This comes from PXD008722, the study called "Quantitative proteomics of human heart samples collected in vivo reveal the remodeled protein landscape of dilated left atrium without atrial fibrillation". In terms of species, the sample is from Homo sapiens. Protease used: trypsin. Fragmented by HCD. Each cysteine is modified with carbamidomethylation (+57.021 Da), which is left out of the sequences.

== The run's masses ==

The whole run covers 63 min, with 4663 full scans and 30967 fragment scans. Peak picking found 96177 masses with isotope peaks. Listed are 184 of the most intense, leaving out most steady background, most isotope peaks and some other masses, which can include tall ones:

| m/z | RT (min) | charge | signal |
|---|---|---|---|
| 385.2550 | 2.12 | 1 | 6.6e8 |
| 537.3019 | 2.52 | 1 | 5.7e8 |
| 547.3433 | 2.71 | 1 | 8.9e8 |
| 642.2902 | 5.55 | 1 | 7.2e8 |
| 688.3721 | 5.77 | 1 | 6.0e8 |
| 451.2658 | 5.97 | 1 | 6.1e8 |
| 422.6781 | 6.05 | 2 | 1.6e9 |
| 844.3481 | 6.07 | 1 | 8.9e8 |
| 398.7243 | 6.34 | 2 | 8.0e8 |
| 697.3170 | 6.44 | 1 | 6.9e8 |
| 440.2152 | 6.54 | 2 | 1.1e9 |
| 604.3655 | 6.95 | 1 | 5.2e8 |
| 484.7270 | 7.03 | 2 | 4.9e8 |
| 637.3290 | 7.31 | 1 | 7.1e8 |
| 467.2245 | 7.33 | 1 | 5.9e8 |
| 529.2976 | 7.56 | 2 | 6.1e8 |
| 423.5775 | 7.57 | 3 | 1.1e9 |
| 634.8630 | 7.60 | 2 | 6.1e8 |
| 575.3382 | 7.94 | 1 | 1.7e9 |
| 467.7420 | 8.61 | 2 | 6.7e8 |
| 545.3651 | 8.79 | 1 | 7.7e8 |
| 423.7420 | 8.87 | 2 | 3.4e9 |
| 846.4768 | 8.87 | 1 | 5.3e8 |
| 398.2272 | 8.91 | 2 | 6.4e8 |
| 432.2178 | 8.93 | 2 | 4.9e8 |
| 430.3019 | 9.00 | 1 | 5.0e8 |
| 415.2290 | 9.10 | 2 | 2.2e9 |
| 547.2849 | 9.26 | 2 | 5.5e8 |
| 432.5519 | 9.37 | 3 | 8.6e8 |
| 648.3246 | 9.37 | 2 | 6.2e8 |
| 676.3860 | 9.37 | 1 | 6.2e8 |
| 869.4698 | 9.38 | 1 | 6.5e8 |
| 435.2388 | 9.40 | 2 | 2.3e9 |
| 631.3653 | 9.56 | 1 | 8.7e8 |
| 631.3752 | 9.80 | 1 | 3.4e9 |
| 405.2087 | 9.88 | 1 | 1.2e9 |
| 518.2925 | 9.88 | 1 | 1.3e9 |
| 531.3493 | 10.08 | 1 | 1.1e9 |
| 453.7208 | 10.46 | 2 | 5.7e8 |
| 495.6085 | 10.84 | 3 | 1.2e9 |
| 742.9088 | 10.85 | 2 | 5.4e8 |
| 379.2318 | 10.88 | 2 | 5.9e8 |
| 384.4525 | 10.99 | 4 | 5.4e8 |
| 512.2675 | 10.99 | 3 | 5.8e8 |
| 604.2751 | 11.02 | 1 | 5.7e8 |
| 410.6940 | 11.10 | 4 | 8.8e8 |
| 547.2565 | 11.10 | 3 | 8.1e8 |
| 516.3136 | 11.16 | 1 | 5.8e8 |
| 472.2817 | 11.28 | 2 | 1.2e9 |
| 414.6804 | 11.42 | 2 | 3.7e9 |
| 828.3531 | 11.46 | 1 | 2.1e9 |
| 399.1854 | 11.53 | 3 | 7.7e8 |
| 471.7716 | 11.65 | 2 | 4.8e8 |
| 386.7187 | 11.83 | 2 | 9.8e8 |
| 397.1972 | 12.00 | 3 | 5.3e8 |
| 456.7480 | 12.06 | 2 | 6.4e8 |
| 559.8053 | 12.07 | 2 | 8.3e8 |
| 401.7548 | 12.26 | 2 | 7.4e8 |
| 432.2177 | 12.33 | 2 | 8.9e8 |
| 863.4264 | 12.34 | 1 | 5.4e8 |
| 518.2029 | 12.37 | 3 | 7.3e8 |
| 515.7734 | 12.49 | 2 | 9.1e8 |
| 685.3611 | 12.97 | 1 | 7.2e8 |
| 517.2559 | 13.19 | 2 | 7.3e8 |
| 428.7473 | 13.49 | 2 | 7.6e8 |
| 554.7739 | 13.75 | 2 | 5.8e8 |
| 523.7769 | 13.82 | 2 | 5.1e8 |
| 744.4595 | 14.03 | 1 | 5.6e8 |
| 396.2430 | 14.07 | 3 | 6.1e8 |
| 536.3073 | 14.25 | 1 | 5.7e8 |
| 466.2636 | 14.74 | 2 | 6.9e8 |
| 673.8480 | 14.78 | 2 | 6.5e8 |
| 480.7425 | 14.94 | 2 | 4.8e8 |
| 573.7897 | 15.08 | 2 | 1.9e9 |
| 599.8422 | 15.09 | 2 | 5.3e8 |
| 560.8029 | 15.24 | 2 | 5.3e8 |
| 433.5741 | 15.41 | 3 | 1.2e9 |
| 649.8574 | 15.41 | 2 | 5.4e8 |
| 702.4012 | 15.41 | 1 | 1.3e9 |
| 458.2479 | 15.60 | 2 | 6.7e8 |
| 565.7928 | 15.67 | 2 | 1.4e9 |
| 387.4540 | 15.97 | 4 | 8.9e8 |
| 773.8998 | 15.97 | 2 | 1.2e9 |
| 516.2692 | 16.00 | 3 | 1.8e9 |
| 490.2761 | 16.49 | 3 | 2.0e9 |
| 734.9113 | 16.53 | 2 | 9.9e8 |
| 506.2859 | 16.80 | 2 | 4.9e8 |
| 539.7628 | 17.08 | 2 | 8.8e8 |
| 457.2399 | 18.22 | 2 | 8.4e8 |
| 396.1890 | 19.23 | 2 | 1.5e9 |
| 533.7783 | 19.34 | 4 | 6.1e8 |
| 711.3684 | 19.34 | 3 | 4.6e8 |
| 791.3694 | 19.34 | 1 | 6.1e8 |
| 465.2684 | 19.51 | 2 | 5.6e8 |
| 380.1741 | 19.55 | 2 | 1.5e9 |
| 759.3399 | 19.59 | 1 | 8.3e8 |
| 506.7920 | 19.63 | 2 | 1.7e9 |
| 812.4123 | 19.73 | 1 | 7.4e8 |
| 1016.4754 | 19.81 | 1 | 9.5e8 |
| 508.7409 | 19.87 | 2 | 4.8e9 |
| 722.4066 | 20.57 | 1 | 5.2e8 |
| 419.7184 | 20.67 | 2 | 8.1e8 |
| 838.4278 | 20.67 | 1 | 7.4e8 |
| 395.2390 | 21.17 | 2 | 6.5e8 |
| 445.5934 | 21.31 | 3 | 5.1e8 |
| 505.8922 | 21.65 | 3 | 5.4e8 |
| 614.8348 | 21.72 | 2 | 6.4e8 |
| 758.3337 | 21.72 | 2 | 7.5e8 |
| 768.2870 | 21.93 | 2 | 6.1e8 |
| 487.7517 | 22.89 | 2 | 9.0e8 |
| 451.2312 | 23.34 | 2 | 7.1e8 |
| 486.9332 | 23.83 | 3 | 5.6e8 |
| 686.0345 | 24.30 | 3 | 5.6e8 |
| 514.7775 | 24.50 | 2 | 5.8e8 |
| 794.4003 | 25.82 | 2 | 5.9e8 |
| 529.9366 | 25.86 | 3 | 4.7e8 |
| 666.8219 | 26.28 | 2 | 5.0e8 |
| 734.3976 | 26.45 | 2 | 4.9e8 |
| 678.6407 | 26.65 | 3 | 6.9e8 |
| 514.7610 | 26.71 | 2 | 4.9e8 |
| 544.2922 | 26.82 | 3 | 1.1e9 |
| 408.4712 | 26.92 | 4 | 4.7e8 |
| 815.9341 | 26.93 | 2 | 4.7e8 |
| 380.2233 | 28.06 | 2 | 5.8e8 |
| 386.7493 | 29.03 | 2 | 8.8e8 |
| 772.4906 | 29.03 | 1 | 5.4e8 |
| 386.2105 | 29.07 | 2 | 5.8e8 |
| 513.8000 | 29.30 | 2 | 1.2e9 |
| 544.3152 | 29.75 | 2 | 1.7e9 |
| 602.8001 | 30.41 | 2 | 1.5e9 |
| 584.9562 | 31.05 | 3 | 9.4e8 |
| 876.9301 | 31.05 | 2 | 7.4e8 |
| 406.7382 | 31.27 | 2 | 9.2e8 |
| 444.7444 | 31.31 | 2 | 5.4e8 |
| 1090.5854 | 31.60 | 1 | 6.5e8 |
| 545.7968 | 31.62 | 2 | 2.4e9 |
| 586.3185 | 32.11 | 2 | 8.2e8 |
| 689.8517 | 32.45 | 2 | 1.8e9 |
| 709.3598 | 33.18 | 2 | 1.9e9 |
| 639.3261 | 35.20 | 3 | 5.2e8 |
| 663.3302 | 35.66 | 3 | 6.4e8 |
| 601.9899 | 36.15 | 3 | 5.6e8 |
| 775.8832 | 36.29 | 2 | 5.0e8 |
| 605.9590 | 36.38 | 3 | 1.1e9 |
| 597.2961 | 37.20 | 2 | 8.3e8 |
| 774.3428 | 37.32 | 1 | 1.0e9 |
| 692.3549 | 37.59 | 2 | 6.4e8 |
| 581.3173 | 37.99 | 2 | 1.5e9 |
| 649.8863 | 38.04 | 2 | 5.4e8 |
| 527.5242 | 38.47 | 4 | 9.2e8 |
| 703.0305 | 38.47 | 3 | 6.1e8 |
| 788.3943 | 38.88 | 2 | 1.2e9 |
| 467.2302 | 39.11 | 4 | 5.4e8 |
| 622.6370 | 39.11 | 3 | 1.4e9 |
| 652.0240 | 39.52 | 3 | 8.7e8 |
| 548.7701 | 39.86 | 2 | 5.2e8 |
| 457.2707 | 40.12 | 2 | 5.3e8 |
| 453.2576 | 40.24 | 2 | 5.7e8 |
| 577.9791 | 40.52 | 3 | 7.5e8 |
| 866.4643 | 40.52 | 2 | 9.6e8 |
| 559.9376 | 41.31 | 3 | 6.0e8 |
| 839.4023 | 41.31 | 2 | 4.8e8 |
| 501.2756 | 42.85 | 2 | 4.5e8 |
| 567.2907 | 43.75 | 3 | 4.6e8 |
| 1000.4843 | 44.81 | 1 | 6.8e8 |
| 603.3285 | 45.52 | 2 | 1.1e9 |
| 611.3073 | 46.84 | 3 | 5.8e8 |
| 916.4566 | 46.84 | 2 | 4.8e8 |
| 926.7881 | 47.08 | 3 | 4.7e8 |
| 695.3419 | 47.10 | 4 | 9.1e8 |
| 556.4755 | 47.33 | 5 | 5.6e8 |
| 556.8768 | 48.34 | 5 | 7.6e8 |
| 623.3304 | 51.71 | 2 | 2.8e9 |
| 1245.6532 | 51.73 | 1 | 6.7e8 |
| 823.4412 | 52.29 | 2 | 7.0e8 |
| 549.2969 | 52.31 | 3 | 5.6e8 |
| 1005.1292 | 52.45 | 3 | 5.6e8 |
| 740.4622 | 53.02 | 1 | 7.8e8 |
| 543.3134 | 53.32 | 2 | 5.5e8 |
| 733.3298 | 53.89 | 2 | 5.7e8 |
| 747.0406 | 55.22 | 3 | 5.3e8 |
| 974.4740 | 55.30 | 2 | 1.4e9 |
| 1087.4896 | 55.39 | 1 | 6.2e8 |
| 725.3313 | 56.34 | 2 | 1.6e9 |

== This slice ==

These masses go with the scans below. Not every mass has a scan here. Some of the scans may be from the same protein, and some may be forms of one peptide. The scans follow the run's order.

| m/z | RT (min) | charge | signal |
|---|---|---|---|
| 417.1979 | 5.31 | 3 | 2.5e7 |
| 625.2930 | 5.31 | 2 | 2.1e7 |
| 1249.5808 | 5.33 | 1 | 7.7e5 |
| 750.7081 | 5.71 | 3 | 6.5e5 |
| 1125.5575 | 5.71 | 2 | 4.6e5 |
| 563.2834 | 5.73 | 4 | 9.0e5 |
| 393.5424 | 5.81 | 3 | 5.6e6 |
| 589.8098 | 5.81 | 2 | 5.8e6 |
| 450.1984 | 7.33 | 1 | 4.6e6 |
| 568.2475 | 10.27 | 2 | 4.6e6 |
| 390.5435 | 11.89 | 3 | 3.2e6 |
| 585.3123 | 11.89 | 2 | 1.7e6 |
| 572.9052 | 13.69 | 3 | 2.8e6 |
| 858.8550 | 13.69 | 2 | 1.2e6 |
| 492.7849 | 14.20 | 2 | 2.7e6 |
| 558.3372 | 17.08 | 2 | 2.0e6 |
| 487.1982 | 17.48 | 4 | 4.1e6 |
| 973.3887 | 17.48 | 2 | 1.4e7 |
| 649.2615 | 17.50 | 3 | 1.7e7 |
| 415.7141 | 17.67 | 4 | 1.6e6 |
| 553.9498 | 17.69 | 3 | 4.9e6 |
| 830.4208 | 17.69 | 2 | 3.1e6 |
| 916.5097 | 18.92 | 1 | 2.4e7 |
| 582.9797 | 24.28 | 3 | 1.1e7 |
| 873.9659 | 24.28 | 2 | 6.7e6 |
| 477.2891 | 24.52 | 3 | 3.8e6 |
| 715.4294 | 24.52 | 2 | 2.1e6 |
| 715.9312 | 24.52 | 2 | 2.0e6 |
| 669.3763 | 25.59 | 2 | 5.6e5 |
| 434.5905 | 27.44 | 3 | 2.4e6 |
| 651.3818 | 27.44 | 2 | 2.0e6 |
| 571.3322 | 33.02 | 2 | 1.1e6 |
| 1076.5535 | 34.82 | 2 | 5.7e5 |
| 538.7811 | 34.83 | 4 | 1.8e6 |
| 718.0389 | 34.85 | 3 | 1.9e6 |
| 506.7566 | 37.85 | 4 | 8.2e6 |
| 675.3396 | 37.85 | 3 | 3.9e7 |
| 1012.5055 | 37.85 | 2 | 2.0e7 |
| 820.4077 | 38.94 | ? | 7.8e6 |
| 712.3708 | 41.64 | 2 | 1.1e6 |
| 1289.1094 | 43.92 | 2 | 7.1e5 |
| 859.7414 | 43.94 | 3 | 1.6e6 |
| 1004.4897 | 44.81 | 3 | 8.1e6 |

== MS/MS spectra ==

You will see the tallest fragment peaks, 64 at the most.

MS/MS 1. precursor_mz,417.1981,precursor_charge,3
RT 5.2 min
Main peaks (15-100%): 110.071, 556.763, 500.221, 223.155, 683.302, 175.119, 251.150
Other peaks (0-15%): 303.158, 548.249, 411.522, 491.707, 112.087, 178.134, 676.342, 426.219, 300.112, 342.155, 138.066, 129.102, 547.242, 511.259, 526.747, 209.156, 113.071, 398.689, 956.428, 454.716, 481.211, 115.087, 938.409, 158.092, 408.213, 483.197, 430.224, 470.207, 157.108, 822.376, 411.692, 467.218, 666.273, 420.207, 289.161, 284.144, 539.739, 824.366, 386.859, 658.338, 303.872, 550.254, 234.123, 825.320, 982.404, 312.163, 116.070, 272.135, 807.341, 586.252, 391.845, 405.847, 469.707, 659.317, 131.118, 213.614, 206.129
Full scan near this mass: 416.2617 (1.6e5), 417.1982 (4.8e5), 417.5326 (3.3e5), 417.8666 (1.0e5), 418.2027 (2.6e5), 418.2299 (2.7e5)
Peak identities: {"110.071": "imm H", "556.763": "y_8(2+)", "500.221": "y_7(2+)", "223.155": "a_2", "683.302": "y_5", "175.119": "y_1", "251.150": "b_2", "548.249": "y_8-NH3(2+)", "411.522": "precursor-NH3(3+)", "491.707": "y_7-NH3(2+)", "112.087": "imm R-NH3", "426.219": "y_3", "342.155": "y_5(2+)", "481.211": "b_7(2+)", "158.092": "y_1-NH3", "430.224": "internal-LCR", "157.108": "y_1-H2O", "822.376": "y_6-NH3", "411.692": "y_6-NH3(2+)", "666.273": "y_5-NH3", "420.207": "y_6(2+)", "289.161": "y_2", "284.144": "b_4(2+)", "824.366": "b_6", "550.254": "b_4-NH3", "982.404": "y_7-NH3", "272.135": "y_2-NH3", "807.341": "b_6-NH3", "586.252": "y_4", "213.614": "y_3(2+)"}
Match: HLCRPCHNR
Confidence in the match: confident, 99%
Alternative assignments: none found

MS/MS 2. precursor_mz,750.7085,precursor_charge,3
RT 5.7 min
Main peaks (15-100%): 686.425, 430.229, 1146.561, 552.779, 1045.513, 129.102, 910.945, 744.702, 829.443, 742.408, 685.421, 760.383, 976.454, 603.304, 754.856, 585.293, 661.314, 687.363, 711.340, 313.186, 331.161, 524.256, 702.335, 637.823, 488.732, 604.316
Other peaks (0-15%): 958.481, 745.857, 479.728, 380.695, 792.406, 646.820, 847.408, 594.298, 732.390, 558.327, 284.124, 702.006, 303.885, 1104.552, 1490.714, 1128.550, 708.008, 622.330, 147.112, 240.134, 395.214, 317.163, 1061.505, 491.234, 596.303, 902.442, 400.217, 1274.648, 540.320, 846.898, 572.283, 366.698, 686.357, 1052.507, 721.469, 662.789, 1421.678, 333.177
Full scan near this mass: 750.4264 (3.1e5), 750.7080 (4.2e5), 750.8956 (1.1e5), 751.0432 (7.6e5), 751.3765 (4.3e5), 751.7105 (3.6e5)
Peak identities: {"430.229": "y_4", "1146.561": "y_11", "552.779": "b_9(2+)", "1045.513": "y_10", "129.102": "y_1-H2O", "910.945": "b_16(2+)", "744.702": "precursor-H2O(3+)", "829.443": "y_8", "742.408": "y_7", "760.383": "b_6", "976.454": "b_8", "603.304": "b_10(2+)", "754.856": "b_13(2+)", "661.314": "b_5", "711.340": "b_12(2+)", "313.186": "internal-PSK", "331.161": "b_5(2+)", "524.256": "b_4", "702.335": "b_12-H2O(2+)", "488.732": "b_8(2+)", "958.481": "y_9", "479.728": "b_8-H2O(2+)", "380.695": "b_6(2+)", "646.820": "b_11(2+)", "847.408": "b_7", "594.298": "b_10-H2O(2+)", "732.390": "a_6", "558.327": "y_5", "284.124": "internal-PGE", "1104.552": "b_9", "1128.550": "y_11-H2O", "147.112": "y_1", "395.214": "b_3", "596.303": "internal-PSKPGE", "400.217": "internal-SPSK", "1274.648": "y_12", "846.898": "b_15(2+)", "1052.507": "b_19(2+)", "1421.678": "b_12", "333.177": "y_3"}
Match: RTHEHVSEKTSESPSKPGEK
Confidence in the match: confident, 99%
Alternative assignments: none found

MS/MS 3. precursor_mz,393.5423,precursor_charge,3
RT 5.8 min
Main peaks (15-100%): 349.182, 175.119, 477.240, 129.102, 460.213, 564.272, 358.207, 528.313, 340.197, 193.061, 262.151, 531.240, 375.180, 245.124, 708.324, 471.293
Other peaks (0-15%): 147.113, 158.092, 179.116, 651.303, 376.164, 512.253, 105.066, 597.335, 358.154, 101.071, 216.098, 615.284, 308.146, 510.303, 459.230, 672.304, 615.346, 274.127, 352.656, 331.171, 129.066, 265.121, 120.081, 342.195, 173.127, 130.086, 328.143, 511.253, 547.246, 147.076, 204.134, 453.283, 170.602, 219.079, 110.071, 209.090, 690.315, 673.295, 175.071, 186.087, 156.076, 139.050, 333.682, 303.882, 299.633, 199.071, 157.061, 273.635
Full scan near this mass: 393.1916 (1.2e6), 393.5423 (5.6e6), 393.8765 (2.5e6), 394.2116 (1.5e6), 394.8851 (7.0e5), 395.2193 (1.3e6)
Peak identities: {"349.182": "y_3", "175.119": "y_1", "477.240": "y_4", "460.213": "y_4-NH3", "564.272": "y_5", "358.207": "b_4", "528.313": "b_6", "340.197": "b_4-H2O", "262.151": "y_2", "245.124": "y_2-NH3", "708.324": "y_7", "471.293": "b_5", "158.092": "y_1-NH3", "651.303": "y_6", "597.335": "b_7-H2O", "101.071": "imm Q", "216.098": "internal-SQ", "510.303": "b_6-H2O", "459.230": "y_4-H2O", "615.346": "b_7", "274.127": "y_5-NH3(2+)", "331.171": "y_3-H2O", "547.246": "y_5-NH3", "147.076": "internal-SS-CO", "453.283": "b_5-H2O", "170.602": "b_4-H2O(2+)", "690.315": "y_7-H2O", "175.071": "internal-SS", "157.061": "internal-SS-H2O", "273.635": "y_5-H2O(2+)"}
Match: KAASLGSSQSSR
Confidence in the match: confident, 99%
Alternative assignments: none found

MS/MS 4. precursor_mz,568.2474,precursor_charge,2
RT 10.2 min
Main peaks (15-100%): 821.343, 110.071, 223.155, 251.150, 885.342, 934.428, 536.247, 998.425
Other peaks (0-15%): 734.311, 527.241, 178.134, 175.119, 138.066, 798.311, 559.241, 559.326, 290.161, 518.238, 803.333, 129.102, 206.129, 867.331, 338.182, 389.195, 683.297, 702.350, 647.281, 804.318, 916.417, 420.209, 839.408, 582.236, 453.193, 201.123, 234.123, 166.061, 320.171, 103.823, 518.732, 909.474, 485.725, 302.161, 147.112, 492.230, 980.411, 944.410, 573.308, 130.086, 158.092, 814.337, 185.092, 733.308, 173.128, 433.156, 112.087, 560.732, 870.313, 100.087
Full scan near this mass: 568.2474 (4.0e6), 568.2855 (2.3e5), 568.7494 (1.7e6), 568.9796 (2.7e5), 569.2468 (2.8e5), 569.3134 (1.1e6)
Peak identities: {"821.343": "y_7-CH4SO", "110.071": "imm H", "223.155": "a_2", "251.150": "b_2", "885.342": "y_7", "934.428": "y_8-CH4SO", "536.247": "b_5-H2O", "998.425": "y_8", "734.311": "y_6-CH4SO", "175.119": "y_1", "798.311": "y_6", "559.241": "precursor-H2O(2+)", "518.238": "y_4-CH4SO", "867.331": "y_7-H2O", "338.182": "b_3", "389.195": "y_3-CH4SO", "683.297": "b_6", "647.281": "y_5-CH4SO", "582.236": "y_4", "453.193": "y_3", "201.123": "internal-LS", "320.171": "b_3-H2O", "980.411": "y_8-H2O", "158.092": "y_1-NH3", "814.337": "b_7", "173.128": "internal-LS-CO", "433.156": "internal-SSEE", "112.087": "imm R-NH3"}
Match: HLSSEEMM(+15.99)R
Confidence in the match: fairly confident, 90%
Alternative assignments: HLSSEEM(+15.99)MR (doubtful, 10%)
The fragments leave the site open.

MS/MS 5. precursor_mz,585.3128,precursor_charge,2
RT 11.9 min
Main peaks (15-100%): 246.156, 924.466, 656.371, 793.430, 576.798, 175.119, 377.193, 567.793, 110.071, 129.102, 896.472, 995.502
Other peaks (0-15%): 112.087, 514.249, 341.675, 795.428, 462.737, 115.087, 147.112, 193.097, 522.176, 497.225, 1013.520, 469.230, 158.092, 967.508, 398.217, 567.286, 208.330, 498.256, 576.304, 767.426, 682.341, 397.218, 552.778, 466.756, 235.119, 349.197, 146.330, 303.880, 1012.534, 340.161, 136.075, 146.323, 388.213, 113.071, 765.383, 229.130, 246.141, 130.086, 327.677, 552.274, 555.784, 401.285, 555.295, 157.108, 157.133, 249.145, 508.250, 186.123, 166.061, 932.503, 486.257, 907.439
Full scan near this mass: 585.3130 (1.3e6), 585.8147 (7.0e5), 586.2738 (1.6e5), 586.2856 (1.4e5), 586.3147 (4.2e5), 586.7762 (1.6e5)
Peak identities: {"246.156": "y_2", "924.466": "b_8", "656.371": "y_6", "793.430": "y_7", "576.798": "precursor-NH3(2+)", "175.119": "y_1", "377.193": "b_3", "110.071": "imm H", "896.472": "a_8", "995.502": "b_9", "112.087": "imm R-NH3", "514.249": "b_4", "341.675": "b_6(2+)", "795.428": "b_7", "462.737": "b_8(2+)", "193.097": "a_2", "497.225": "b_4-NH3", "158.092": "y_1-NH3", "967.508": "a_9", "398.217": "b_7(2+)", "498.256": "b_9(2+)", "576.304": "precursor-H2O(2+)", "767.426": "a_7", "682.341": "b_6", "397.218": "y_7(2+)", "466.756": "y_8-NH3(2+)", "235.119": "internal-HP", "349.197": "a_3", "136.075": "imm Y", "388.213": "y_7-H2O(2+)", "229.130": "y_2-NH3", "157.108": "y_1-H2O", "932.503": "y_8-NH3", "486.257": "a_4", "907.439": "b_8-NH3"}
Match: GYRHPALEAR
Confidence in the match: confident, 99%
Alternative assignments: none found

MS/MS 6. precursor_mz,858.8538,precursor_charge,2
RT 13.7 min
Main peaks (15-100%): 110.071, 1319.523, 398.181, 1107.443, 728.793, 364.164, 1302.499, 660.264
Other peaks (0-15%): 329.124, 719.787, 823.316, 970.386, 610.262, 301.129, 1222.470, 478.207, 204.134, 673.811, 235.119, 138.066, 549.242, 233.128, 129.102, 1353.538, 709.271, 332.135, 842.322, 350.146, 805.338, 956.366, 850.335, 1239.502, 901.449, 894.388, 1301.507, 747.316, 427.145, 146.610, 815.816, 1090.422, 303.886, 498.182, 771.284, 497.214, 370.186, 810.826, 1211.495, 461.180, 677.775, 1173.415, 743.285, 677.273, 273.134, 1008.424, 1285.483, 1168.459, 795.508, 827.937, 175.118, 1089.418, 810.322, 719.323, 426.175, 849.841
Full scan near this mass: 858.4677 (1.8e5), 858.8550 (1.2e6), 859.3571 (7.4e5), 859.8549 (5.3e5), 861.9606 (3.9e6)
Peak identities: {"110.071": "imm H", "1319.523": "y_11", "398.181": "b_3", "1107.443": "y_9", "728.793": "y_12(2+)", "364.164": "y_3", "1302.499": "y_11-NH3", "660.264": "y_11(2+)", "719.787": "y_12-H2O(2+)", "823.316": "y_7", "970.386": "y_8", "610.262": "b_5", "301.129": "internal-YH", "1222.470": "y_10", "478.207": "y_4", "204.134": "y_2", "235.119": "internal-HP", "549.242": "y_5", "233.128": "a_2", "129.102": "y_1-H2O", "1353.538": "b_11", "709.271": "y_6", "350.146": "internal-HPD", "850.335": "precursor-NH3(2+)", "1239.502": "b_10", "894.388": "b_7", "1301.507": "y_11-H2O", "747.316": "b_6", "1090.422": "y_9-NH3", "771.284": "internal-PDHFNC", "497.214": "internal-PDHF", "370.186": "a_3", "810.826": "y_13(2+) iso1", "1211.495": "a_10", "461.180": "y_4-NH3", "677.775": "b_11(2+) iso1", "677.273": "b_11(2+)", "273.134": "internal-YH-CO", "1008.424": "b_8", "1168.459": "b_9", "810.322": "y_13(2+)", "719.323": "a_6", "849.841": "precursor-H2O(2+)"}
Match: PYHPDHFNCANCGK
Confidence in the match: confident, 99%
Alternative assignments: none found

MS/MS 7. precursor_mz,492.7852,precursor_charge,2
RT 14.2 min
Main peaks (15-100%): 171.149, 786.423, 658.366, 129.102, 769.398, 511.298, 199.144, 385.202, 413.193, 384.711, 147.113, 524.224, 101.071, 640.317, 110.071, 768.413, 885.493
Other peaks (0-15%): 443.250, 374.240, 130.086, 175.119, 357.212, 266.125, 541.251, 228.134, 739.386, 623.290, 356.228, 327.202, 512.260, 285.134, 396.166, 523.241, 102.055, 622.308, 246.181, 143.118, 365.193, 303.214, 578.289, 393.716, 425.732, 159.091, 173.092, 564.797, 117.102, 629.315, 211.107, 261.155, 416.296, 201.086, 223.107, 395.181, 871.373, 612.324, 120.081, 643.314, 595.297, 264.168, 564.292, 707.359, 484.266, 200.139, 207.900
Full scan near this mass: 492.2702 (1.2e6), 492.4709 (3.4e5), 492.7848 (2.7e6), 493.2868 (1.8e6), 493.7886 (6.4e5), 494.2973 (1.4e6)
Peak identities: {"171.149": "a_2", "786.423": "y_6", "658.366": "y_5", "129.102": "y_1-H2O", "769.398": "y_6-NH3", "511.298": "y_4", "199.144": "b_2", "385.202": "y_6-NH3(2+)", "413.193": "internal-QFH", "147.113": "y_1", "101.071": "imm Q", "110.071": "imm H", "885.493": "y_7", "443.250": "y_7(2+)", "374.240": "y_3", "130.086": "y_1-NH3", "357.212": "y_3-NH3", "266.125": "internal-HQ", "541.251": "internal-QFHQ", "228.134": "internal-VQ", "739.386": "b_6", "356.228": "y_3-H2O", "327.202": "b_3", "512.260": "internal-VQFH", "285.134": "internal-FH", "246.181": "y_2", "365.193": "internal-HQV", "393.716": "y_6(2+)", "120.081": "imm F", "484.266": "precursor-NH3(2+)", "200.139": "internal-VQ-CO"}
Match: VVQFHQVK
Confidence in the match: confident, 99%
Alternative assignments: none found

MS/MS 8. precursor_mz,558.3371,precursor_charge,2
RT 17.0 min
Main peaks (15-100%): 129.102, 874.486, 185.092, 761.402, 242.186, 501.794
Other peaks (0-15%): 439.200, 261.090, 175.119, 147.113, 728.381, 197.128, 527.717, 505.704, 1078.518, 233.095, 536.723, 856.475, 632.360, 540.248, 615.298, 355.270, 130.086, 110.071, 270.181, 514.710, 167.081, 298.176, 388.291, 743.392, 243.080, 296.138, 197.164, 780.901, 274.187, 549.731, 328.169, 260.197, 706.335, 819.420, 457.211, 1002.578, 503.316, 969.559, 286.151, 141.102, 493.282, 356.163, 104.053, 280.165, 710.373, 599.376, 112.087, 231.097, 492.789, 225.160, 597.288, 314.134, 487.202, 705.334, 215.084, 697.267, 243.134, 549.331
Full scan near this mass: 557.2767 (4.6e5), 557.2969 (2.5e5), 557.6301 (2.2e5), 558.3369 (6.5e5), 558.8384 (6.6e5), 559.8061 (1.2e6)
Peak identities: {"129.102": "y_1-H2O", "874.486": "y_7", "761.402": "y_6", "242.186": "b_2", "501.794": "y_8(2+)", "147.113": "y_1", "728.381": "b_6", "856.475": "b_7", "632.360": "y_5", "355.270": "b_3", "130.086": "y_1-NH3", "298.176": "b_5-H2O(2+)", "388.291": "y_3", "743.392": "y_6-H2O", "260.197": "y_2", "1002.578": "y_8", "503.316": "y_4", "969.559": "b_8", "493.282": "y_8-NH3(2+)", "710.373": "b_6-H2O", "492.789": "y_8-H2O(2+)", "225.160": "b_2-NH3", "487.202": "internal-IEED", "549.331": "precursor-H2O(2+)"}
Match: LKIEEDKLK
Confidence in the match: confident, 99%
Alternative assignments: none found

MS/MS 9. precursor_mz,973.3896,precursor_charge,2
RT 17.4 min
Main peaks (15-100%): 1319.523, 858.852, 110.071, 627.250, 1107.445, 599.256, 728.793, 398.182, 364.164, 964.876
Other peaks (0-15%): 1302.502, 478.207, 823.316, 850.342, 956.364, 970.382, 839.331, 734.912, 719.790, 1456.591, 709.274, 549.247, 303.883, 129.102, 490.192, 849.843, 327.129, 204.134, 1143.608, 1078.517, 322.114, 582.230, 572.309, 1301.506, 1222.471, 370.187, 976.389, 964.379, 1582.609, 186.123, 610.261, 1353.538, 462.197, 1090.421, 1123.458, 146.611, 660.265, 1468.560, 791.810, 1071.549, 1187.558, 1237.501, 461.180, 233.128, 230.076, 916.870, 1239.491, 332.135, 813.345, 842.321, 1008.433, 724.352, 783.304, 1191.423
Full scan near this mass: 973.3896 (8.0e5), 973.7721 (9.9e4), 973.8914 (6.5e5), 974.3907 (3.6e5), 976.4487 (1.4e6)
Compared with scan 6, the neutral mass is about 229.07 Da heavier. Recurring here: that scan's y_6, y_7, y_8, y_9, y_10, y_11, y_11(2+) and y_12(2+). Moved by the same mass: that scan's b_3 to 627.250 (b_5 here), b_5 to 839.331 (b_7 here), b_6 to 976.389 (b_8 here), b_7 to 1123.458 (b_9 here), b_8 to 1237.501 (b_10 here).
Peak identities: {"1319.523": "y_11", "858.852": "y_14(2+)", "110.071": "imm H", "627.250": "b_5", "1107.445": "y_9", "599.256": "a_5", "728.793": "y_12(2+)", "398.182": "internal-PYH", "364.164": "y_3", "964.876": "precursor-NH3(2+)", "1302.502": "y_11-NH3", "478.207": "y_4", "823.316": "y_7", "850.342": "y_14-NH3(2+)", "970.382": "y_8", "839.331": "b_7", "719.790": "y_12-H2O(2+)", "1456.591": "y_12", "709.274": "y_6", "549.247": "y_5", "129.102": "y_1-H2O", "490.192": "b_4", "849.843": "y_14-H2O(2+)", "327.129": "b_3", "204.134": "y_2", "1301.506": "y_11-H2O", "1222.471": "y_10", "976.389": "b_8", "964.379": "precursor-H2O(2+)", "1582.609": "b_13", "186.123": "y_2-H2O", "610.261": "internal-PYHPD", "462.197": "a_4", "1090.421": "y_9-NH3", "1123.458": "b_9", "660.265": "y_11(2+)", "1468.560": "b_12", "791.810": "b_13(2+)", "1237.501": "b_10", "461.180": "y_4-NH3", "230.076": "b_2"}
Match: NDPYHPDHFNCANCGK
Confidence in the match: confident, 99%
Alternative assignments: none found

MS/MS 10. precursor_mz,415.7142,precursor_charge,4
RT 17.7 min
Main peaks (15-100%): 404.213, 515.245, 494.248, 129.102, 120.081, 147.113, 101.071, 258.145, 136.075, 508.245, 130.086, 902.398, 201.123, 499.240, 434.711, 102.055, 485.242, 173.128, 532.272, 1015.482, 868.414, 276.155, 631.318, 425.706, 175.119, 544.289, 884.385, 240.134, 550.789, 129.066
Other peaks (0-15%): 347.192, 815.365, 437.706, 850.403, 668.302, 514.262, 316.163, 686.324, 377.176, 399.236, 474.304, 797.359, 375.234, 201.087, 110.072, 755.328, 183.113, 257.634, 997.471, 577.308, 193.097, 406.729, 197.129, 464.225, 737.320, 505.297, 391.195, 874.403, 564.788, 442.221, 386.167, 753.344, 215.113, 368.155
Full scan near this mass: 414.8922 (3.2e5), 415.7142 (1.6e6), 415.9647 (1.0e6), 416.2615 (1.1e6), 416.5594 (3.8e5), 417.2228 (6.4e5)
Peak identities: {"404.213": "y_4", "515.245": "y_5-NH3", "129.102": "y_1-H2O", "120.081": "imm F", "147.113": "y_1", "101.071": "imm Q", "258.145": "y_2-H2O", "508.245": "b_9(2+)", "130.086": "y_1-NH3", "201.123": "b_2", "499.240": "b_9-H2O(2+)", "434.711": "b_8(2+)", "102.055": "imm E", "173.128": "a_2", "532.272": "y_5", "1015.482": "b_9", "868.414": "b_8", "276.155": "y_2", "425.706": "b_8-H2O(2+)", "129.066": "internal-GA", "347.192": "y_3", "850.403": "b_8-H2O", "514.262": "y_5-H2O", "201.087": "internal-AE", "110.072": "imm H", "183.113": "b_2-H2O", "257.634": "y_5-H2O(2+)", "997.471": "b_9-H2O", "577.308": "b_5-H2O", "391.195": "b_7(2+)", "564.788": "b_10(2+)", "386.167": "internal-QGAE"}
Match: LSEKHEGSFIQGAEK
Confidence in the match: confident, 99%
Alternative assignments: none found

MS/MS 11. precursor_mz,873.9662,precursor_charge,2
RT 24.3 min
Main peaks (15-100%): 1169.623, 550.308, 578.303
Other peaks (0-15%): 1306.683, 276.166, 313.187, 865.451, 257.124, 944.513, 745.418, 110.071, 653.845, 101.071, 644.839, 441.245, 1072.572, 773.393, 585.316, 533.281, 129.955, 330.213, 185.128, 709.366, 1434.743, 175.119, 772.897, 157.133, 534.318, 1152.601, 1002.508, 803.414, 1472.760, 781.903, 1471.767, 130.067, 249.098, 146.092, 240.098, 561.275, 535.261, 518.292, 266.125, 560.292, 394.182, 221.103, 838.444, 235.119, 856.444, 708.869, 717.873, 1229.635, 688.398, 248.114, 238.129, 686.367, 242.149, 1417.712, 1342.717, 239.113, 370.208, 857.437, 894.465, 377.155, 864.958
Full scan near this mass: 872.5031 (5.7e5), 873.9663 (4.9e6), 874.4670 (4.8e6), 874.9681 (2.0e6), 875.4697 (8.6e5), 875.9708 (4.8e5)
Peak identities: {"1169.623": "y_11", "550.308": "a_5", "578.303": "b_5", "1306.683": "y_12", "276.166": "y_2", "313.187": "b_3", "865.451": "precursor-NH3(2+)", "257.124": "internal-QQ", "944.513": "y_9", "745.418": "y_7", "110.071": "imm H", "653.845": "y_12(2+)", "101.071": "imm Q", "644.839": "y_12-H2O(2+)", "441.245": "b_4", "1072.572": "y_10", "773.393": "y_14-NH3(2+)", "585.316": "y_11(2+)", "185.128": "b_2", "709.366": "y_13-NH3(2+)", "1434.743": "y_13", "175.119": "y_1", "772.897": "y_14-H2O(2+)", "157.133": "a_2", "1152.601": "y_11-NH3", "1002.508": "b_9", "803.414": "b_7", "1472.760": "b_14 iso1", "781.903": "y_14(2+)", "1471.767": "b_14", "561.275": "b_5-NH3", "518.292": "y_4", "266.125": "internal-QH", "560.292": "b_5-H2O", "394.182": "internal-QQH", "838.444": "y_15(2+)", "235.119": "internal-HP", "856.444": "b_8-H2O", "708.869": "y_13-H2O(2+)", "717.873": "y_13(2+)", "1229.635": "b_12", "688.398": "y_6", "238.129": "internal-QH-CO", "242.149": "internal-LQ", "1417.712": "y_13-NH3", "1342.717": "b_13", "370.208": "internal-LQQ", "864.958": "precursor-H2O(2+)"}
Match: ALQQHPQAQGGLLETR
Confidence in the match: confident, 99%
Alternative assignments: none found

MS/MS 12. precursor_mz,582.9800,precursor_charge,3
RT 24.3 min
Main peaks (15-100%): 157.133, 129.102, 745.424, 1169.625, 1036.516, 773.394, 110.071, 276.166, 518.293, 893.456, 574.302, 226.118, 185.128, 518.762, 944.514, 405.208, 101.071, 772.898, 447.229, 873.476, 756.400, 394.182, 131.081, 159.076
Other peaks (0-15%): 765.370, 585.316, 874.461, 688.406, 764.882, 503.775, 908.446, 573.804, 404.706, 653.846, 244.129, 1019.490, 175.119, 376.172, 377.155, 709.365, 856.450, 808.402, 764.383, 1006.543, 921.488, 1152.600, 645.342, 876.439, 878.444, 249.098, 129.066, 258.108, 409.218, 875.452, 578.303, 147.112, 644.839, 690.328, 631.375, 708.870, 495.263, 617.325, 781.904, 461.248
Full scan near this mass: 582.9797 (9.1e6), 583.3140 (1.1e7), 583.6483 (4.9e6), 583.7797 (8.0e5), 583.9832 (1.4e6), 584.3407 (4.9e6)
Same neutral mass as scan 11, at another charge and at about the same time. The peaks in common include scan 11's y_2, y_4, y_7, y_9, y_11, y_11(2+), y_12(2+) and y_14(2+).
Peak identities: {"157.133": "a_2", "745.424": "y_7", "1169.625": "y_11", "773.394": "y_14-NH3(2+)", "110.071": "imm H", "276.166": "y_2", "518.293": "y_4", "226.118": "internal-PQ", "185.128": "b_2", "944.514": "y_9", "405.208": "y_3", "101.071": "imm Q", "772.898": "y_14-H2O(2+)", "873.476": "y_8", "394.182": "internal-QQH", "585.316": "y_11(2+)", "653.846": "y_12(2+)", "175.119": "y_1", "709.365": "y_13-NH3(2+)", "1152.600": "y_11-NH3", "645.342": "y_12-H2O(2+) iso1", "578.303": "b_5", "644.839": "y_12-H2O(2+)", "631.375": "y_5", "708.870": "y_13-H2O(2+)", "781.904": "y_14(2+)"}
Match: ALQQHPQAQGGLLETR
Confidence in the match: confident, 99%
Alternative assignments: none found

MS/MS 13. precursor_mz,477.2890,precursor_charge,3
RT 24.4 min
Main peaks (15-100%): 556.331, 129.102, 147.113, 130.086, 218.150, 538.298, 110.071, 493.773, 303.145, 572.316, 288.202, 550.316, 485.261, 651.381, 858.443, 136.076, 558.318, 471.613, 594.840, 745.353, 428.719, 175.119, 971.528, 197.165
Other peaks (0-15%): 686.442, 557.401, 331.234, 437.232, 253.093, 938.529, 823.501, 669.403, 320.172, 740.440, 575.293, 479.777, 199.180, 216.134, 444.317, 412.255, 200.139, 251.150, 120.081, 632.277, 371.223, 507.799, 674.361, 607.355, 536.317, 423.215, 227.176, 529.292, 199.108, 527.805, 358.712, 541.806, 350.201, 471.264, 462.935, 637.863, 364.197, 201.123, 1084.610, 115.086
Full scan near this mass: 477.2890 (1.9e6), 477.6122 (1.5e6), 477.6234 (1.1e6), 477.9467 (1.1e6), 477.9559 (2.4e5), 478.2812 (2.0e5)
Peak identities: {"129.102": "y_1-H2O", "147.113": "y_1", "130.086": "y_1-NH3", "218.150": "y_2", "538.298": "y_9(2+)", "110.071": "imm H", "493.773": "b_8(2+)", "550.316": "b_9(2+)", "485.261": "b_8-NH3(2+)", "651.381": "y_11(2+)", "471.613": "precursor-NH3(3+)", "594.840": "y_10(2+)", "428.719": "b_7-NH3(2+)", "686.442": "y_6", "557.401": "y_5", "331.234": "y_3", "437.232": "b_7(2+)", "253.093": "internal-HD", "938.529": "y_8", "823.501": "y_7", "199.180": "internal-LL-CO", "444.317": "y_4", "412.255": "y_7(2+)", "200.139": "y_2-H2O", "251.150": "internal-LH", "607.355": "b_5", "227.176": "internal-LL", "529.292": "y_9-H2O(2+)", "541.806": "b_9-NH3(2+)", "364.197": "b_6-NH3(2+)", "201.123": "y_2-NH3"}
Match: KLLHDHELLLAK
Confidence in the match: confident, 99%
Alternative assignments: none found

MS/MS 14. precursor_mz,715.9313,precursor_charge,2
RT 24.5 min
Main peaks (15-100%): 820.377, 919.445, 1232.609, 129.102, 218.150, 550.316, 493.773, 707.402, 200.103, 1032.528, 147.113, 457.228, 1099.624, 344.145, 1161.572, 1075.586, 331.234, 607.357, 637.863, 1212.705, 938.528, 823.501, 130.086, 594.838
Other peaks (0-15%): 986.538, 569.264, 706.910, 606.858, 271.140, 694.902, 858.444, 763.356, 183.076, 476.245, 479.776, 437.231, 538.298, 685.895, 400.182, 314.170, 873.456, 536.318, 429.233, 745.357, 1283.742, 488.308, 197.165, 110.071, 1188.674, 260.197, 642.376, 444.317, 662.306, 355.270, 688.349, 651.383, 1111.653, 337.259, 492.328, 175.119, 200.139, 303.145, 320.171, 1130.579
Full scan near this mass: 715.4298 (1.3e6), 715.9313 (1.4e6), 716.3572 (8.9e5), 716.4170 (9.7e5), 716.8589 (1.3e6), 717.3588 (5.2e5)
Peak identities: {"129.102": "y_1-H2O", "218.150": "y_2", "550.316": "b_9(2+)", "493.773": "b_8(2+)", "147.113": "y_1", "1099.624": "b_9", "1075.586": "y_9", "331.234": "y_3", "607.357": "b_5", "1212.705": "b_10", "938.528": "y_8", "823.501": "y_7", "130.086": "y_1-NH3", "594.838": "y_10(2+)", "986.538": "b_8", "706.910": "precursor-NH3(2+)", "606.858": "b_10(2+)", "437.231": "b_7(2+)", "538.298": "y_9(2+)", "873.456": "b_7", "1283.742": "b_11", "110.071": "imm H", "1188.674": "y_10", "642.376": "b_11(2+)", "444.317": "y_4", "355.270": "b_3", "651.383": "y_11(2+)", "337.259": "b_3-H2O", "492.328": "b_4", "200.139": "y_2-H2O"}
Match: KLLHDHELLLAK via the M+1 peak
Confidence in the match: confident, 99%
Alternative assignments: none found

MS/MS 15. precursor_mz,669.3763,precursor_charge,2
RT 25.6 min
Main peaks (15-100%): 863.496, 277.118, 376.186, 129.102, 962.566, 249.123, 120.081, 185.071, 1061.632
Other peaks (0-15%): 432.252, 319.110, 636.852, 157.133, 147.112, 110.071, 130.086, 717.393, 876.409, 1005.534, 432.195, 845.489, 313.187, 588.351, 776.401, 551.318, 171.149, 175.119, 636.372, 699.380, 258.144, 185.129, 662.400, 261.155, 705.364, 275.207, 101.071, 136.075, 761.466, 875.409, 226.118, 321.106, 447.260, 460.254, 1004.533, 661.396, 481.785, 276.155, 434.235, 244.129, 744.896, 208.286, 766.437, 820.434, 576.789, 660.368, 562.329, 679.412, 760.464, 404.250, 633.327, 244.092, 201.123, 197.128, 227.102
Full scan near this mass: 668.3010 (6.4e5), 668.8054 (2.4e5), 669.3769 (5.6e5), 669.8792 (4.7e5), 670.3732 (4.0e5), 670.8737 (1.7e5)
Peak identities: {"863.496": "y_7", "277.118": "b_2", "376.186": "b_3", "129.102": "y_1-H2O", "962.566": "y_8", "249.123": "a_2", "120.081": "imm F", "1061.632": "y_9", "432.252": "y_7(2+)", "147.112": "y_1", "130.086": "y_1-NH3", "717.393": "internal-PSKFKE", "845.489": "y_7-H2O", "313.187": "internal-PSK", "588.351": "internal-PSKFK", "551.318": "y_4", "258.144": "y_2-H2O", "460.254": "internal-PSKF", "661.396": "y_5-H2O", "481.785": "y_8(2+)", "276.155": "y_2", "766.437": "y_6", "660.368": "precursor-H2O(2+)", "679.412": "y_5", "404.250": "y_3", "197.128": "internal-VP"}
Match: FEVVPSKFKEK
Confidence in the match: confident, 99%
Alternative assignments: none found

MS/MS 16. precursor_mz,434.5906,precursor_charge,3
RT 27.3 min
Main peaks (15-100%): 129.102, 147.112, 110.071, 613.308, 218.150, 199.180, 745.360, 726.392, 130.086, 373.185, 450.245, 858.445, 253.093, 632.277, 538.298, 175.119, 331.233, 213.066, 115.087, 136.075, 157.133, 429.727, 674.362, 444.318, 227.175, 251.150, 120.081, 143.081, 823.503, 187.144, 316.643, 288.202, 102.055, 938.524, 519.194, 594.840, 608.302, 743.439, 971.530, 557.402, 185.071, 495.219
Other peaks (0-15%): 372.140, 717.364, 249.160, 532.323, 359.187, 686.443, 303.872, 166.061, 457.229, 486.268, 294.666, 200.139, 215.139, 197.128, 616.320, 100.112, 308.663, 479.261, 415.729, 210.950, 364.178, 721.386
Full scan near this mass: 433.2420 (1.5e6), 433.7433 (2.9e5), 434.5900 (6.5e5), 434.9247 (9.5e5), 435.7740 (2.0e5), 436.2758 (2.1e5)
Compared with scan 13, the neutral mass is about 128.10 Da lighter. Shared peaks include scan 13's y_3, y_4, y_5, y_6, y_7, y_8, y_9(2+) and y_10(2+). Shifted by that mass, divided by the ion's charge: that scan's b_5 to 479.261 (b_4 here), b_7(2+) to 373.185 (b_6(2+) here), b_8(2+) to 429.727 (b_7(2+) here), b_9(2+) to 486.268 (b_8(2+) here).
Peak identities: {"129.102": "y_1-H2O", "147.112": "y_1", "110.071": "imm H", "218.150": "y_2", "199.180": "a_2", "745.360": "b_6", "130.086": "y_1-NH3", "373.185": "b_6(2+)", "858.445": "b_7", "253.093": "internal-HD", "538.298": "y_9(2+)", "331.233": "y_3", "429.727": "b_7(2+)", "444.318": "y_4", "227.175": "b_2", "251.150": "internal-LH", "823.503": "y_7", "102.055": "imm E", "938.524": "y_8", "519.194": "internal-HDHE", "594.840": "y_10(2+)", "971.530": "b_8", "557.402": "y_5", "495.219": "internal-DHEL", "717.364": "a_6", "686.443": "y_6", "486.268": "b_8(2+)", "200.139": "y_2-H2O", "616.320": "b_5", "308.663": "b_5(2+)", "479.261": "b_4", "364.178": "b_6-H2O(2+)"}
Match: LLHDHELLLAK
Confidence in the match: confident, 99%
Alternative assignments: none found

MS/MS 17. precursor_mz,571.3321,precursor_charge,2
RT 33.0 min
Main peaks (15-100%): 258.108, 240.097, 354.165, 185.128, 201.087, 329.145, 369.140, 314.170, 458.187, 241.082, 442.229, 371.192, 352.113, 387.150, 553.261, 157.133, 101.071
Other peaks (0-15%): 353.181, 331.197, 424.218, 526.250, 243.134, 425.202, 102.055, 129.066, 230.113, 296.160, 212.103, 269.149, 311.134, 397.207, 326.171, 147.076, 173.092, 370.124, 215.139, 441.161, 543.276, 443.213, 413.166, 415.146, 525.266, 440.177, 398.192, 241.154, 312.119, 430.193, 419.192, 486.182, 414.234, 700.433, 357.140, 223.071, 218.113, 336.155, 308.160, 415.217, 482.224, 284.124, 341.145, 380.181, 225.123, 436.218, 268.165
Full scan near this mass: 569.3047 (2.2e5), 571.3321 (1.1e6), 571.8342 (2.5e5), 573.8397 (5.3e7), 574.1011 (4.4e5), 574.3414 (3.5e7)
Peak identities: -
Match: unknown

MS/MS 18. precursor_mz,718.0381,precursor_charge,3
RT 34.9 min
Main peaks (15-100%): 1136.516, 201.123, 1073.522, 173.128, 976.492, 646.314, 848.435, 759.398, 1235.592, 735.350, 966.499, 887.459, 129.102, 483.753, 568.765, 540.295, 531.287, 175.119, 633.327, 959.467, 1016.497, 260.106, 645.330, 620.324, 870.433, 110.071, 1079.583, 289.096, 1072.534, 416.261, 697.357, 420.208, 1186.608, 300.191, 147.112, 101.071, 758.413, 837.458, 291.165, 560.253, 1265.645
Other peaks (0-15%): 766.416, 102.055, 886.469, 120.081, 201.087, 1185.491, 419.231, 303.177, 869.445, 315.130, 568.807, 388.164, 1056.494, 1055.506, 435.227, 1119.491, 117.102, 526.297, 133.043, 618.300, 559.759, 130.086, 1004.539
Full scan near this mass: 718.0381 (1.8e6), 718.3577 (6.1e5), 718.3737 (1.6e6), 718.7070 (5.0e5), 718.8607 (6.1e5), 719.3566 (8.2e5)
Peak identities: {"1073.522": "y_9", "646.314": "y_5", "759.398": "y_6", "966.499": "b_9", "887.459": "y_7", "129.102": "b_2(2+)", "483.753": "b_9(2+)", "540.295": "b_10(2+)", "531.287": "y_4", "175.119": "y_1", "633.327": "b_12(2+)", "1016.497": "y_8", "870.433": "y_7-NH3", "110.071": "imm H", "1079.583": "b_10", "416.261": "y_3", "697.357": "b_13(2+)", "1186.608": "y_10", "101.071": "imm Q", "837.458": "b_8", "1265.645": "b_12", "766.416": "b_7", "102.055": "imm E", "201.087": "internal-AE", "419.231": "b_8(2+)", "303.177": "y_2", "869.445": "y_7-H2O", "315.130": "internal-GEQ", "568.807": "b_11(2+)", "1056.494": "y_9-NH3", "1055.506": "y_9-H2O", "435.227": "y_7-H2O(2+)"}
Match: KKHADSVAELGEQIDS(+27.99)LQR
Confidence in the match: fairly confident, 90%
Alternative assignments: none found

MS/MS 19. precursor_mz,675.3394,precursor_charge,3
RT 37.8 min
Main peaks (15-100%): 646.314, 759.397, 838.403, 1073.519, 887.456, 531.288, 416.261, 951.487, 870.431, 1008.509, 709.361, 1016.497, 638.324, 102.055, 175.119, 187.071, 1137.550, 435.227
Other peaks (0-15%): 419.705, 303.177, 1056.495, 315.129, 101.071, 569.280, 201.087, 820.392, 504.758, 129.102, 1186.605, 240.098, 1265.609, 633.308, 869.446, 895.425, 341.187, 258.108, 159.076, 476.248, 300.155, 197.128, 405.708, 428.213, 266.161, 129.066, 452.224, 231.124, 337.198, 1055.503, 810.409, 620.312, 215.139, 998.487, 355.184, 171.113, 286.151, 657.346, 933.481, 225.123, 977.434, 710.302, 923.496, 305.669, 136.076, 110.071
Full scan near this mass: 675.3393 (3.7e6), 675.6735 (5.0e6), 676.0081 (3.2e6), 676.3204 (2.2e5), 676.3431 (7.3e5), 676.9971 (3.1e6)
Relative to scan 18, this peptide measures about 128.10 Da lighter. Recurring here: scan 18's y_3, y_4, y_5, y_6, y_7, y_8, y_9 and y_10. Moved by the same mass, divided by the ion's charge: scan 18's b_7 to 638.324 (b_6 here), b_8 to 709.361 (b_7 here), b_8(2+) to 355.184 (b_7(2+) here), b_9 to 838.403 (b_8 here), b_9(2+) to 419.705 (b_8(2+) here).
Peak identities: {"646.314": "y_5", "759.397": "y_6", "838.403": "b_8", "1073.519": "y_9", "887.456": "y_7", "531.288": "y_4", "416.261": "y_3", "951.487": "b_9", "870.431": "y_7-NH3", "1008.509": "b_10", "709.361": "b_7", "1016.497": "y_8", "638.324": "b_6", "102.055": "imm E", "175.119": "y_1", "187.071": "internal-AD", "1137.550": "b_11", "435.227": "y_7-H2O(2+)", "419.705": "b_8(2+)", "303.177": "y_2", "1056.495": "y_9-NH3", "315.129": "internal-GEQ", "101.071": "imm Q", "569.280": "b_11(2+)", "201.087": "internal-AE", "820.392": "b_8-H2O", "504.758": "b_10(2+)", "1186.605": "y_10", "240.098": "internal-EQ-H2O", "1265.609": "b_12", "633.308": "b_12(2+)", "869.446": "y_7-H2O", "258.108": "internal-EQ", "159.076": "internal-AD-CO", "476.248": "b_9(2+)", "300.155": "internal-VAE", "428.213": "internal-LGEQ", "266.161": "b_2", "452.224": "b_4", "337.198": "b_3", "1055.503": "y_9-H2O", "810.409": "a_8", "620.312": "b_6-H2O", "998.487": "y_8-H2O", "355.184": "b_7(2+)", "171.113": "internal-VA", "286.151": "y_2-NH3", "933.481": "b_9-H2O", "923.496": "a_9", "110.071": "imm H"}
Match: KHADSVAELGEQIDS(+27.99)LQR
Confidence in the match: fairly confident, 90%
Alternative assignments: none found

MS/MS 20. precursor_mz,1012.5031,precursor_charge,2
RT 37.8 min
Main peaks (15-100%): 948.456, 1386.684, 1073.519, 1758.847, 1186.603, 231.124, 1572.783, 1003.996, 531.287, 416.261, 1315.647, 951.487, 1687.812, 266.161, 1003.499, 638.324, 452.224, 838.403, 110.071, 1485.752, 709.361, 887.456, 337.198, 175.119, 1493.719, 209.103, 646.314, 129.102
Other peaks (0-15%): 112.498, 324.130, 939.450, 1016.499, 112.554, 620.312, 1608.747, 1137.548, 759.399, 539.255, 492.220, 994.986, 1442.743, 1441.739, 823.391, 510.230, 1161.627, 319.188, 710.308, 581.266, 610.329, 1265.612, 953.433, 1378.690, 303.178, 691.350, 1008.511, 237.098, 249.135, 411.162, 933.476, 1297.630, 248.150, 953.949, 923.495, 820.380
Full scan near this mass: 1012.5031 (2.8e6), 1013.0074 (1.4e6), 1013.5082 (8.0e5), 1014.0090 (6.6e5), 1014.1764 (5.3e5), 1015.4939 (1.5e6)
The same neutral mass as scan 19, in a different charge state and at about the same time. Shared peaks include that scan's y_3, y_4, y_5, y_6, y_7, y_8, y_9 and y_10.
Peak identities: {"948.456": "y_17(2+)", "1386.684": "y_12", "1073.519": "y_9", "1758.847": "y_16", "1186.603": "y_10", "1572.783": "y_14", "1003.996": "precursor-NH3(2+)", "531.287": "y_4", "416.261": "y_3", "1315.647": "y_11", "951.487": "b_9", "1687.812": "y_15", "266.161": "b_2", "1003.499": "precursor-H2O(2+)", "638.324": "b_6", "452.224": "b_4", "838.403": "b_8", "110.071": "imm H", "1485.752": "y_13", "709.361": "b_7", "887.456": "y_7", "337.198": "b_3", "175.119": "y_1", "1493.719": "b_14", "209.103": "internal-HA", "646.314": "y_5", "324.130": "internal-HAD", "939.450": "y_17-H2O(2+)", "1016.499": "y_8", "620.312": "b_6-H2O", "1608.747": "b_15", "1137.548": "b_11", "759.399": "y_6", "539.255": "b_5", "319.188": "b_3-H2O", "610.329": "a_6", "1265.612": "b_12", "1378.690": "b_13", "303.178": "y_2", "691.350": "b_7-H2O", "1008.511": "b_10", "249.135": "b_2-NH3", "411.162": "internal-HADS", "933.476": "b_9-H2O", "1297.630": "y_11-H2O", "248.150": "b_2-H2O", "923.495": "a_9"}
Match: KHADSVAELGEQIDS(+27.99)LQR
Confidence in the match: fairly confident, 90%
Alternative assignments: none found

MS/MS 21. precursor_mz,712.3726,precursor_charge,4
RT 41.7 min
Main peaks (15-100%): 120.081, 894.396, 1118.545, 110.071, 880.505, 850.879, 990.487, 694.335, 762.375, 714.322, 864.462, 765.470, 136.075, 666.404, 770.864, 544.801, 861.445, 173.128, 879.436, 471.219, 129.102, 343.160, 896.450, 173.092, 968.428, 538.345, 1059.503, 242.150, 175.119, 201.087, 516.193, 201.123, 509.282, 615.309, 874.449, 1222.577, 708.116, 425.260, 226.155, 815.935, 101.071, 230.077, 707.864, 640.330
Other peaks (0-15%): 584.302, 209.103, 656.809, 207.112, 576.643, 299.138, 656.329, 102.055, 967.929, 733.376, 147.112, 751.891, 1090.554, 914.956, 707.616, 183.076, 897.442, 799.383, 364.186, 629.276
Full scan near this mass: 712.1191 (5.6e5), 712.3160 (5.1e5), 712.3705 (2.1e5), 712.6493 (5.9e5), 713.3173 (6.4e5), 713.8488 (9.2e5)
Peak identities: {"120.081": "imm F", "1118.545": "b_9", "110.071": "imm H", "880.505": "y_7", "990.487": "b_8", "694.335": "b_18(3+)", "762.375": "b_6", "864.462": "y_15(2+)", "765.470": "y_6", "666.404": "y_5", "544.801": "y_9(2+)", "861.445": "b_7", "879.436": "b_15(2+)", "343.160": "internal-DVQ", "538.345": "y_4", "242.150": "internal-QI", "175.119": "y_1", "509.282": "y_8(2+)", "615.309": "b_5", "708.116": "precursor-NH3(4+) iso1", "425.260": "y_3", "226.155": "internal-PK", "815.935": "y_14(2+)", "101.071": "imm Q", "707.864": "precursor-NH3(4+)", "640.330": "internal-PKELGD", "209.103": "internal-AH", "576.643": "y_15(3+)", "102.055": "imm E", "751.891": "y_13(2+)", "1090.554": "a_9", "914.956": "b_16(2+)", "707.616": "precursor-H2O(4+)"}
Match: SRELEFVEQPKELGDAHDVQIHLR via the M+1 peak
Confidence in the match: confident, 99%
Alternative assignments: none found

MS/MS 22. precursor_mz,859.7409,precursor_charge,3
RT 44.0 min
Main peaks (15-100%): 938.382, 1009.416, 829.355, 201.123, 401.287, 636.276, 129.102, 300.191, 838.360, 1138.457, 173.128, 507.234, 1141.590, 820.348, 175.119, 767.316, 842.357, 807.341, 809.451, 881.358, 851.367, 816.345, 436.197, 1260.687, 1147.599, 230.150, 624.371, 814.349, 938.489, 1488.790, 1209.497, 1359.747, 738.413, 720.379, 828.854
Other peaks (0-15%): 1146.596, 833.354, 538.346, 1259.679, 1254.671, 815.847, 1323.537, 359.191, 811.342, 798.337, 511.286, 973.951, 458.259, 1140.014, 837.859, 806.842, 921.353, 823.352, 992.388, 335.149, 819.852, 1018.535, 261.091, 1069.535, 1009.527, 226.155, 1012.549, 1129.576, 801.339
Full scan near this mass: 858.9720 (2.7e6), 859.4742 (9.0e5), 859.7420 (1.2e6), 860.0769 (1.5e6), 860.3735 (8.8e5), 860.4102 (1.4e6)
Peak identities: {"938.382": "y_8", "1009.416": "y_9", "201.123": "b_2", "636.276": "y_5", "300.191": "b_3", "1138.457": "y_10", "173.128": "a_2", "507.234": "y_4", "1141.590": "b_11", "175.119": "y_1", "767.316": "y_6", "881.358": "y_7", "436.197": "y_3", "624.371": "internal-PKGVEI", "1209.497": "y_11", "720.379": "b_14(2+)", "1254.671": "b_12", "1323.537": "y_12", "511.286": "internal-PKGVE", "973.951": "y_18(2+)", "921.353": "y_8-NH3", "992.388": "y_9-NH3", "335.149": "y_2", "261.091": "internal-ME", "226.155": "internal-PK", "1012.549": "b_10"}
Match: SLVMEAPKGVEINAEAGNMEATCR
Confidence in the match: confident, 99%
Alternative assignments: none found

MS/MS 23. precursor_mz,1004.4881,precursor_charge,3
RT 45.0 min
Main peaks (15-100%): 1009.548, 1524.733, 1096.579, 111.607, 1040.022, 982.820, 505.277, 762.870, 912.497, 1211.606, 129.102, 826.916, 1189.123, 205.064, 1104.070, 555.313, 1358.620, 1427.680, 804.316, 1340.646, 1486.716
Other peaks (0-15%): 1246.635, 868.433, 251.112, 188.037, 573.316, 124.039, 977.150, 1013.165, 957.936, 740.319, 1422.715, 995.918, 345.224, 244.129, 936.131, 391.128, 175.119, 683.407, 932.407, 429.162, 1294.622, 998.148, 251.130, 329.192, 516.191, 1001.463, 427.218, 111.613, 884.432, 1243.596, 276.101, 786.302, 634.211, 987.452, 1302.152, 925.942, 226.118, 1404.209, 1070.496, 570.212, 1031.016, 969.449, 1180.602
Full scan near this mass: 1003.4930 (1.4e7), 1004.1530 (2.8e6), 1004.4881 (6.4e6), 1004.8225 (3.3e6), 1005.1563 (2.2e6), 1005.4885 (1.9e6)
Peak identities: -
Match: no confident match

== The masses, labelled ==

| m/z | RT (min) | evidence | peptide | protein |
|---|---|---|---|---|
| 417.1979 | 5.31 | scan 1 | HLCRPCHNR | LIMS1 (or a close relative) |
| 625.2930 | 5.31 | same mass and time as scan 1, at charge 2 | HLCRPCHNR | LIMS1 (or a close relative) |
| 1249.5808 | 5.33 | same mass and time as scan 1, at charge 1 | HLCRPCHNR | LIMS1 (or a close relative) |
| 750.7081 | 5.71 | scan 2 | RTHEHVSEKTSESPSKPGEK | CAST |
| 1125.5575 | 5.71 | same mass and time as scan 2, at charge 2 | RTHEHVSEKTSESPSKPGEK | CAST |
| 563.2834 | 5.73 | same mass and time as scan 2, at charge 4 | RTHEHVSEKTSESPSKPGEK | CAST |
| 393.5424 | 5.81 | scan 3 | KAASLGSSQSSR | CAST |
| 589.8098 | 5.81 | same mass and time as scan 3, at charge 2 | KAASLGSSQSSR | CAST |
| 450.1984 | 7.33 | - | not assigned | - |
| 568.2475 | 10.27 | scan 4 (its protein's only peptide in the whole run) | HLSSEEMM(+15.99)R (site uncertain) | TCEAL3 (or a close relative) (rests on one peptide) |
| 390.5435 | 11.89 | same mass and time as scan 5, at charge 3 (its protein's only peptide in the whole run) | GYRHPALEAR | TP53RK (rests on one peptide) |
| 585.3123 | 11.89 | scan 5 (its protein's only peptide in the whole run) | GYRHPALEAR | TP53RK (rests on one peptide) |
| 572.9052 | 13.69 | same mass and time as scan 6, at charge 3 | PYHPDHFNCANCGK | LIMS1 |
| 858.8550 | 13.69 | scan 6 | PYHPDHFNCANCGK | LIMS1 |
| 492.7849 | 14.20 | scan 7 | VVQFHQVK | CCDC141 |
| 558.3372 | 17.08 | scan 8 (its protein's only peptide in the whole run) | LKIEEDKLK | PALMD (rests on one peptide) |
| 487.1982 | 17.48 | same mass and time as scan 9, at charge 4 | NDPYHPDHFNCANCGK | LIMS1 |
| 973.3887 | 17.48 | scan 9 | NDPYHPDHFNCANCGK | LIMS1 |
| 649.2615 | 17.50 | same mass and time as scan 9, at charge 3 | NDPYHPDHFNCANCGK | LIMS1 |
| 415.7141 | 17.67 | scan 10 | LSEKHEGSFIQGAEK | C6 |
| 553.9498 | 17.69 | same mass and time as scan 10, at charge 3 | LSEKHEGSFIQGAEK | C6 |
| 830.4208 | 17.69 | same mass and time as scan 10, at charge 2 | LSEKHEGSFIQGAEK | C6 |
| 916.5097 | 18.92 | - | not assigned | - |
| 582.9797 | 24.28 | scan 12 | ALQQHPQAQGGLLETR | CCDC141 |
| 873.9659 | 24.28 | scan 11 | ALQQHPQAQGGLLETR | CCDC141 |
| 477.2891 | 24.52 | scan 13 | KLLHDHELLLAK | CCDC141 |
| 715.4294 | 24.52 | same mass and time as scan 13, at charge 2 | KLLHDHELLLAK | CCDC141 |
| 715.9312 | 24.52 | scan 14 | KLLHDHELLLAK via the M+1 peak | CCDC141 |
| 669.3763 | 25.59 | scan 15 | FEVVPSKFKEK | ASMTL |
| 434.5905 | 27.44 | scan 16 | LLHDHELLLAK | CCDC141 |
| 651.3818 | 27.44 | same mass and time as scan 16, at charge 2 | LLHDHELLLAK | CCDC141 |
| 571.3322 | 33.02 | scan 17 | not assigned | - |
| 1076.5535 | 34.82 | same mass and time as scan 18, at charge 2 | KKHADSVAELGEQIDS(+27.99)LQR | MYH4 |
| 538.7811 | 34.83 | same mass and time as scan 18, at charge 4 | KKHADSVAELGEQIDS(+27.99)LQR | MYH4 |
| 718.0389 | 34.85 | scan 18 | KKHADSVAELGEQIDS(+27.99)LQR | MYH4 |
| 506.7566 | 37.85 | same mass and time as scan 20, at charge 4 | KHADSVAELGEQIDS(+27.99)LQR | MYH4 |
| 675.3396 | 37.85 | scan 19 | KHADSVAELGEQIDS(+27.99)LQR | MYH4 |
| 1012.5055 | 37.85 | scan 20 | KHADSVAELGEQIDS(+27.99)LQR | MYH4 |
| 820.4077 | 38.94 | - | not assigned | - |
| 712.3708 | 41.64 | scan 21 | SRELEFVEQPKELGDAHDVQIHLR via the M+1 peak | CCDC141 |
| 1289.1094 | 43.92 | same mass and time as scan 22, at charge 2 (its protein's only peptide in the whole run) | SLVMEAPKGVEINAEAGNMEATCR | SGCD (rests on one peptide) |
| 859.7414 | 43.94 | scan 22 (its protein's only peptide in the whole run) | SLVMEAPKGVEINAEAGNMEATCR | SGCD (rests on one peptide) |
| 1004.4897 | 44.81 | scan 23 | not assigned | - |

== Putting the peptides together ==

- Scans 1, 6 and 9: 3 peptides of LIM and senescent cell antigen-like-containing domain protein 1 (LIMS1, P48059). These scans cover residues 116-124 and 151-166 of its 325 residues. 1 of the peptides could also come from a close relative.
- Scans 2 and 3: 2 peptides of Isoform 5 of Calpastatin (CAST, P20810-5). These scans cover residues 22-41 and 48-59 of its 756 residues.
- Scans 7, 11, 12, 13, 14, 16 and 21: 5 peptides of Coiled-coil domain-containing protein 141 (CCDC141, Q6ZP82). These scans cover residues 62-73, 789-796, 805-828 and 1331-1346 of its 1530 residues.
- Scans 18, 19 and 20: 2 peptides of Myosin-4 (MYH4, Q9Y623). These scans cover residues 1198-1216 of its 1939 residues.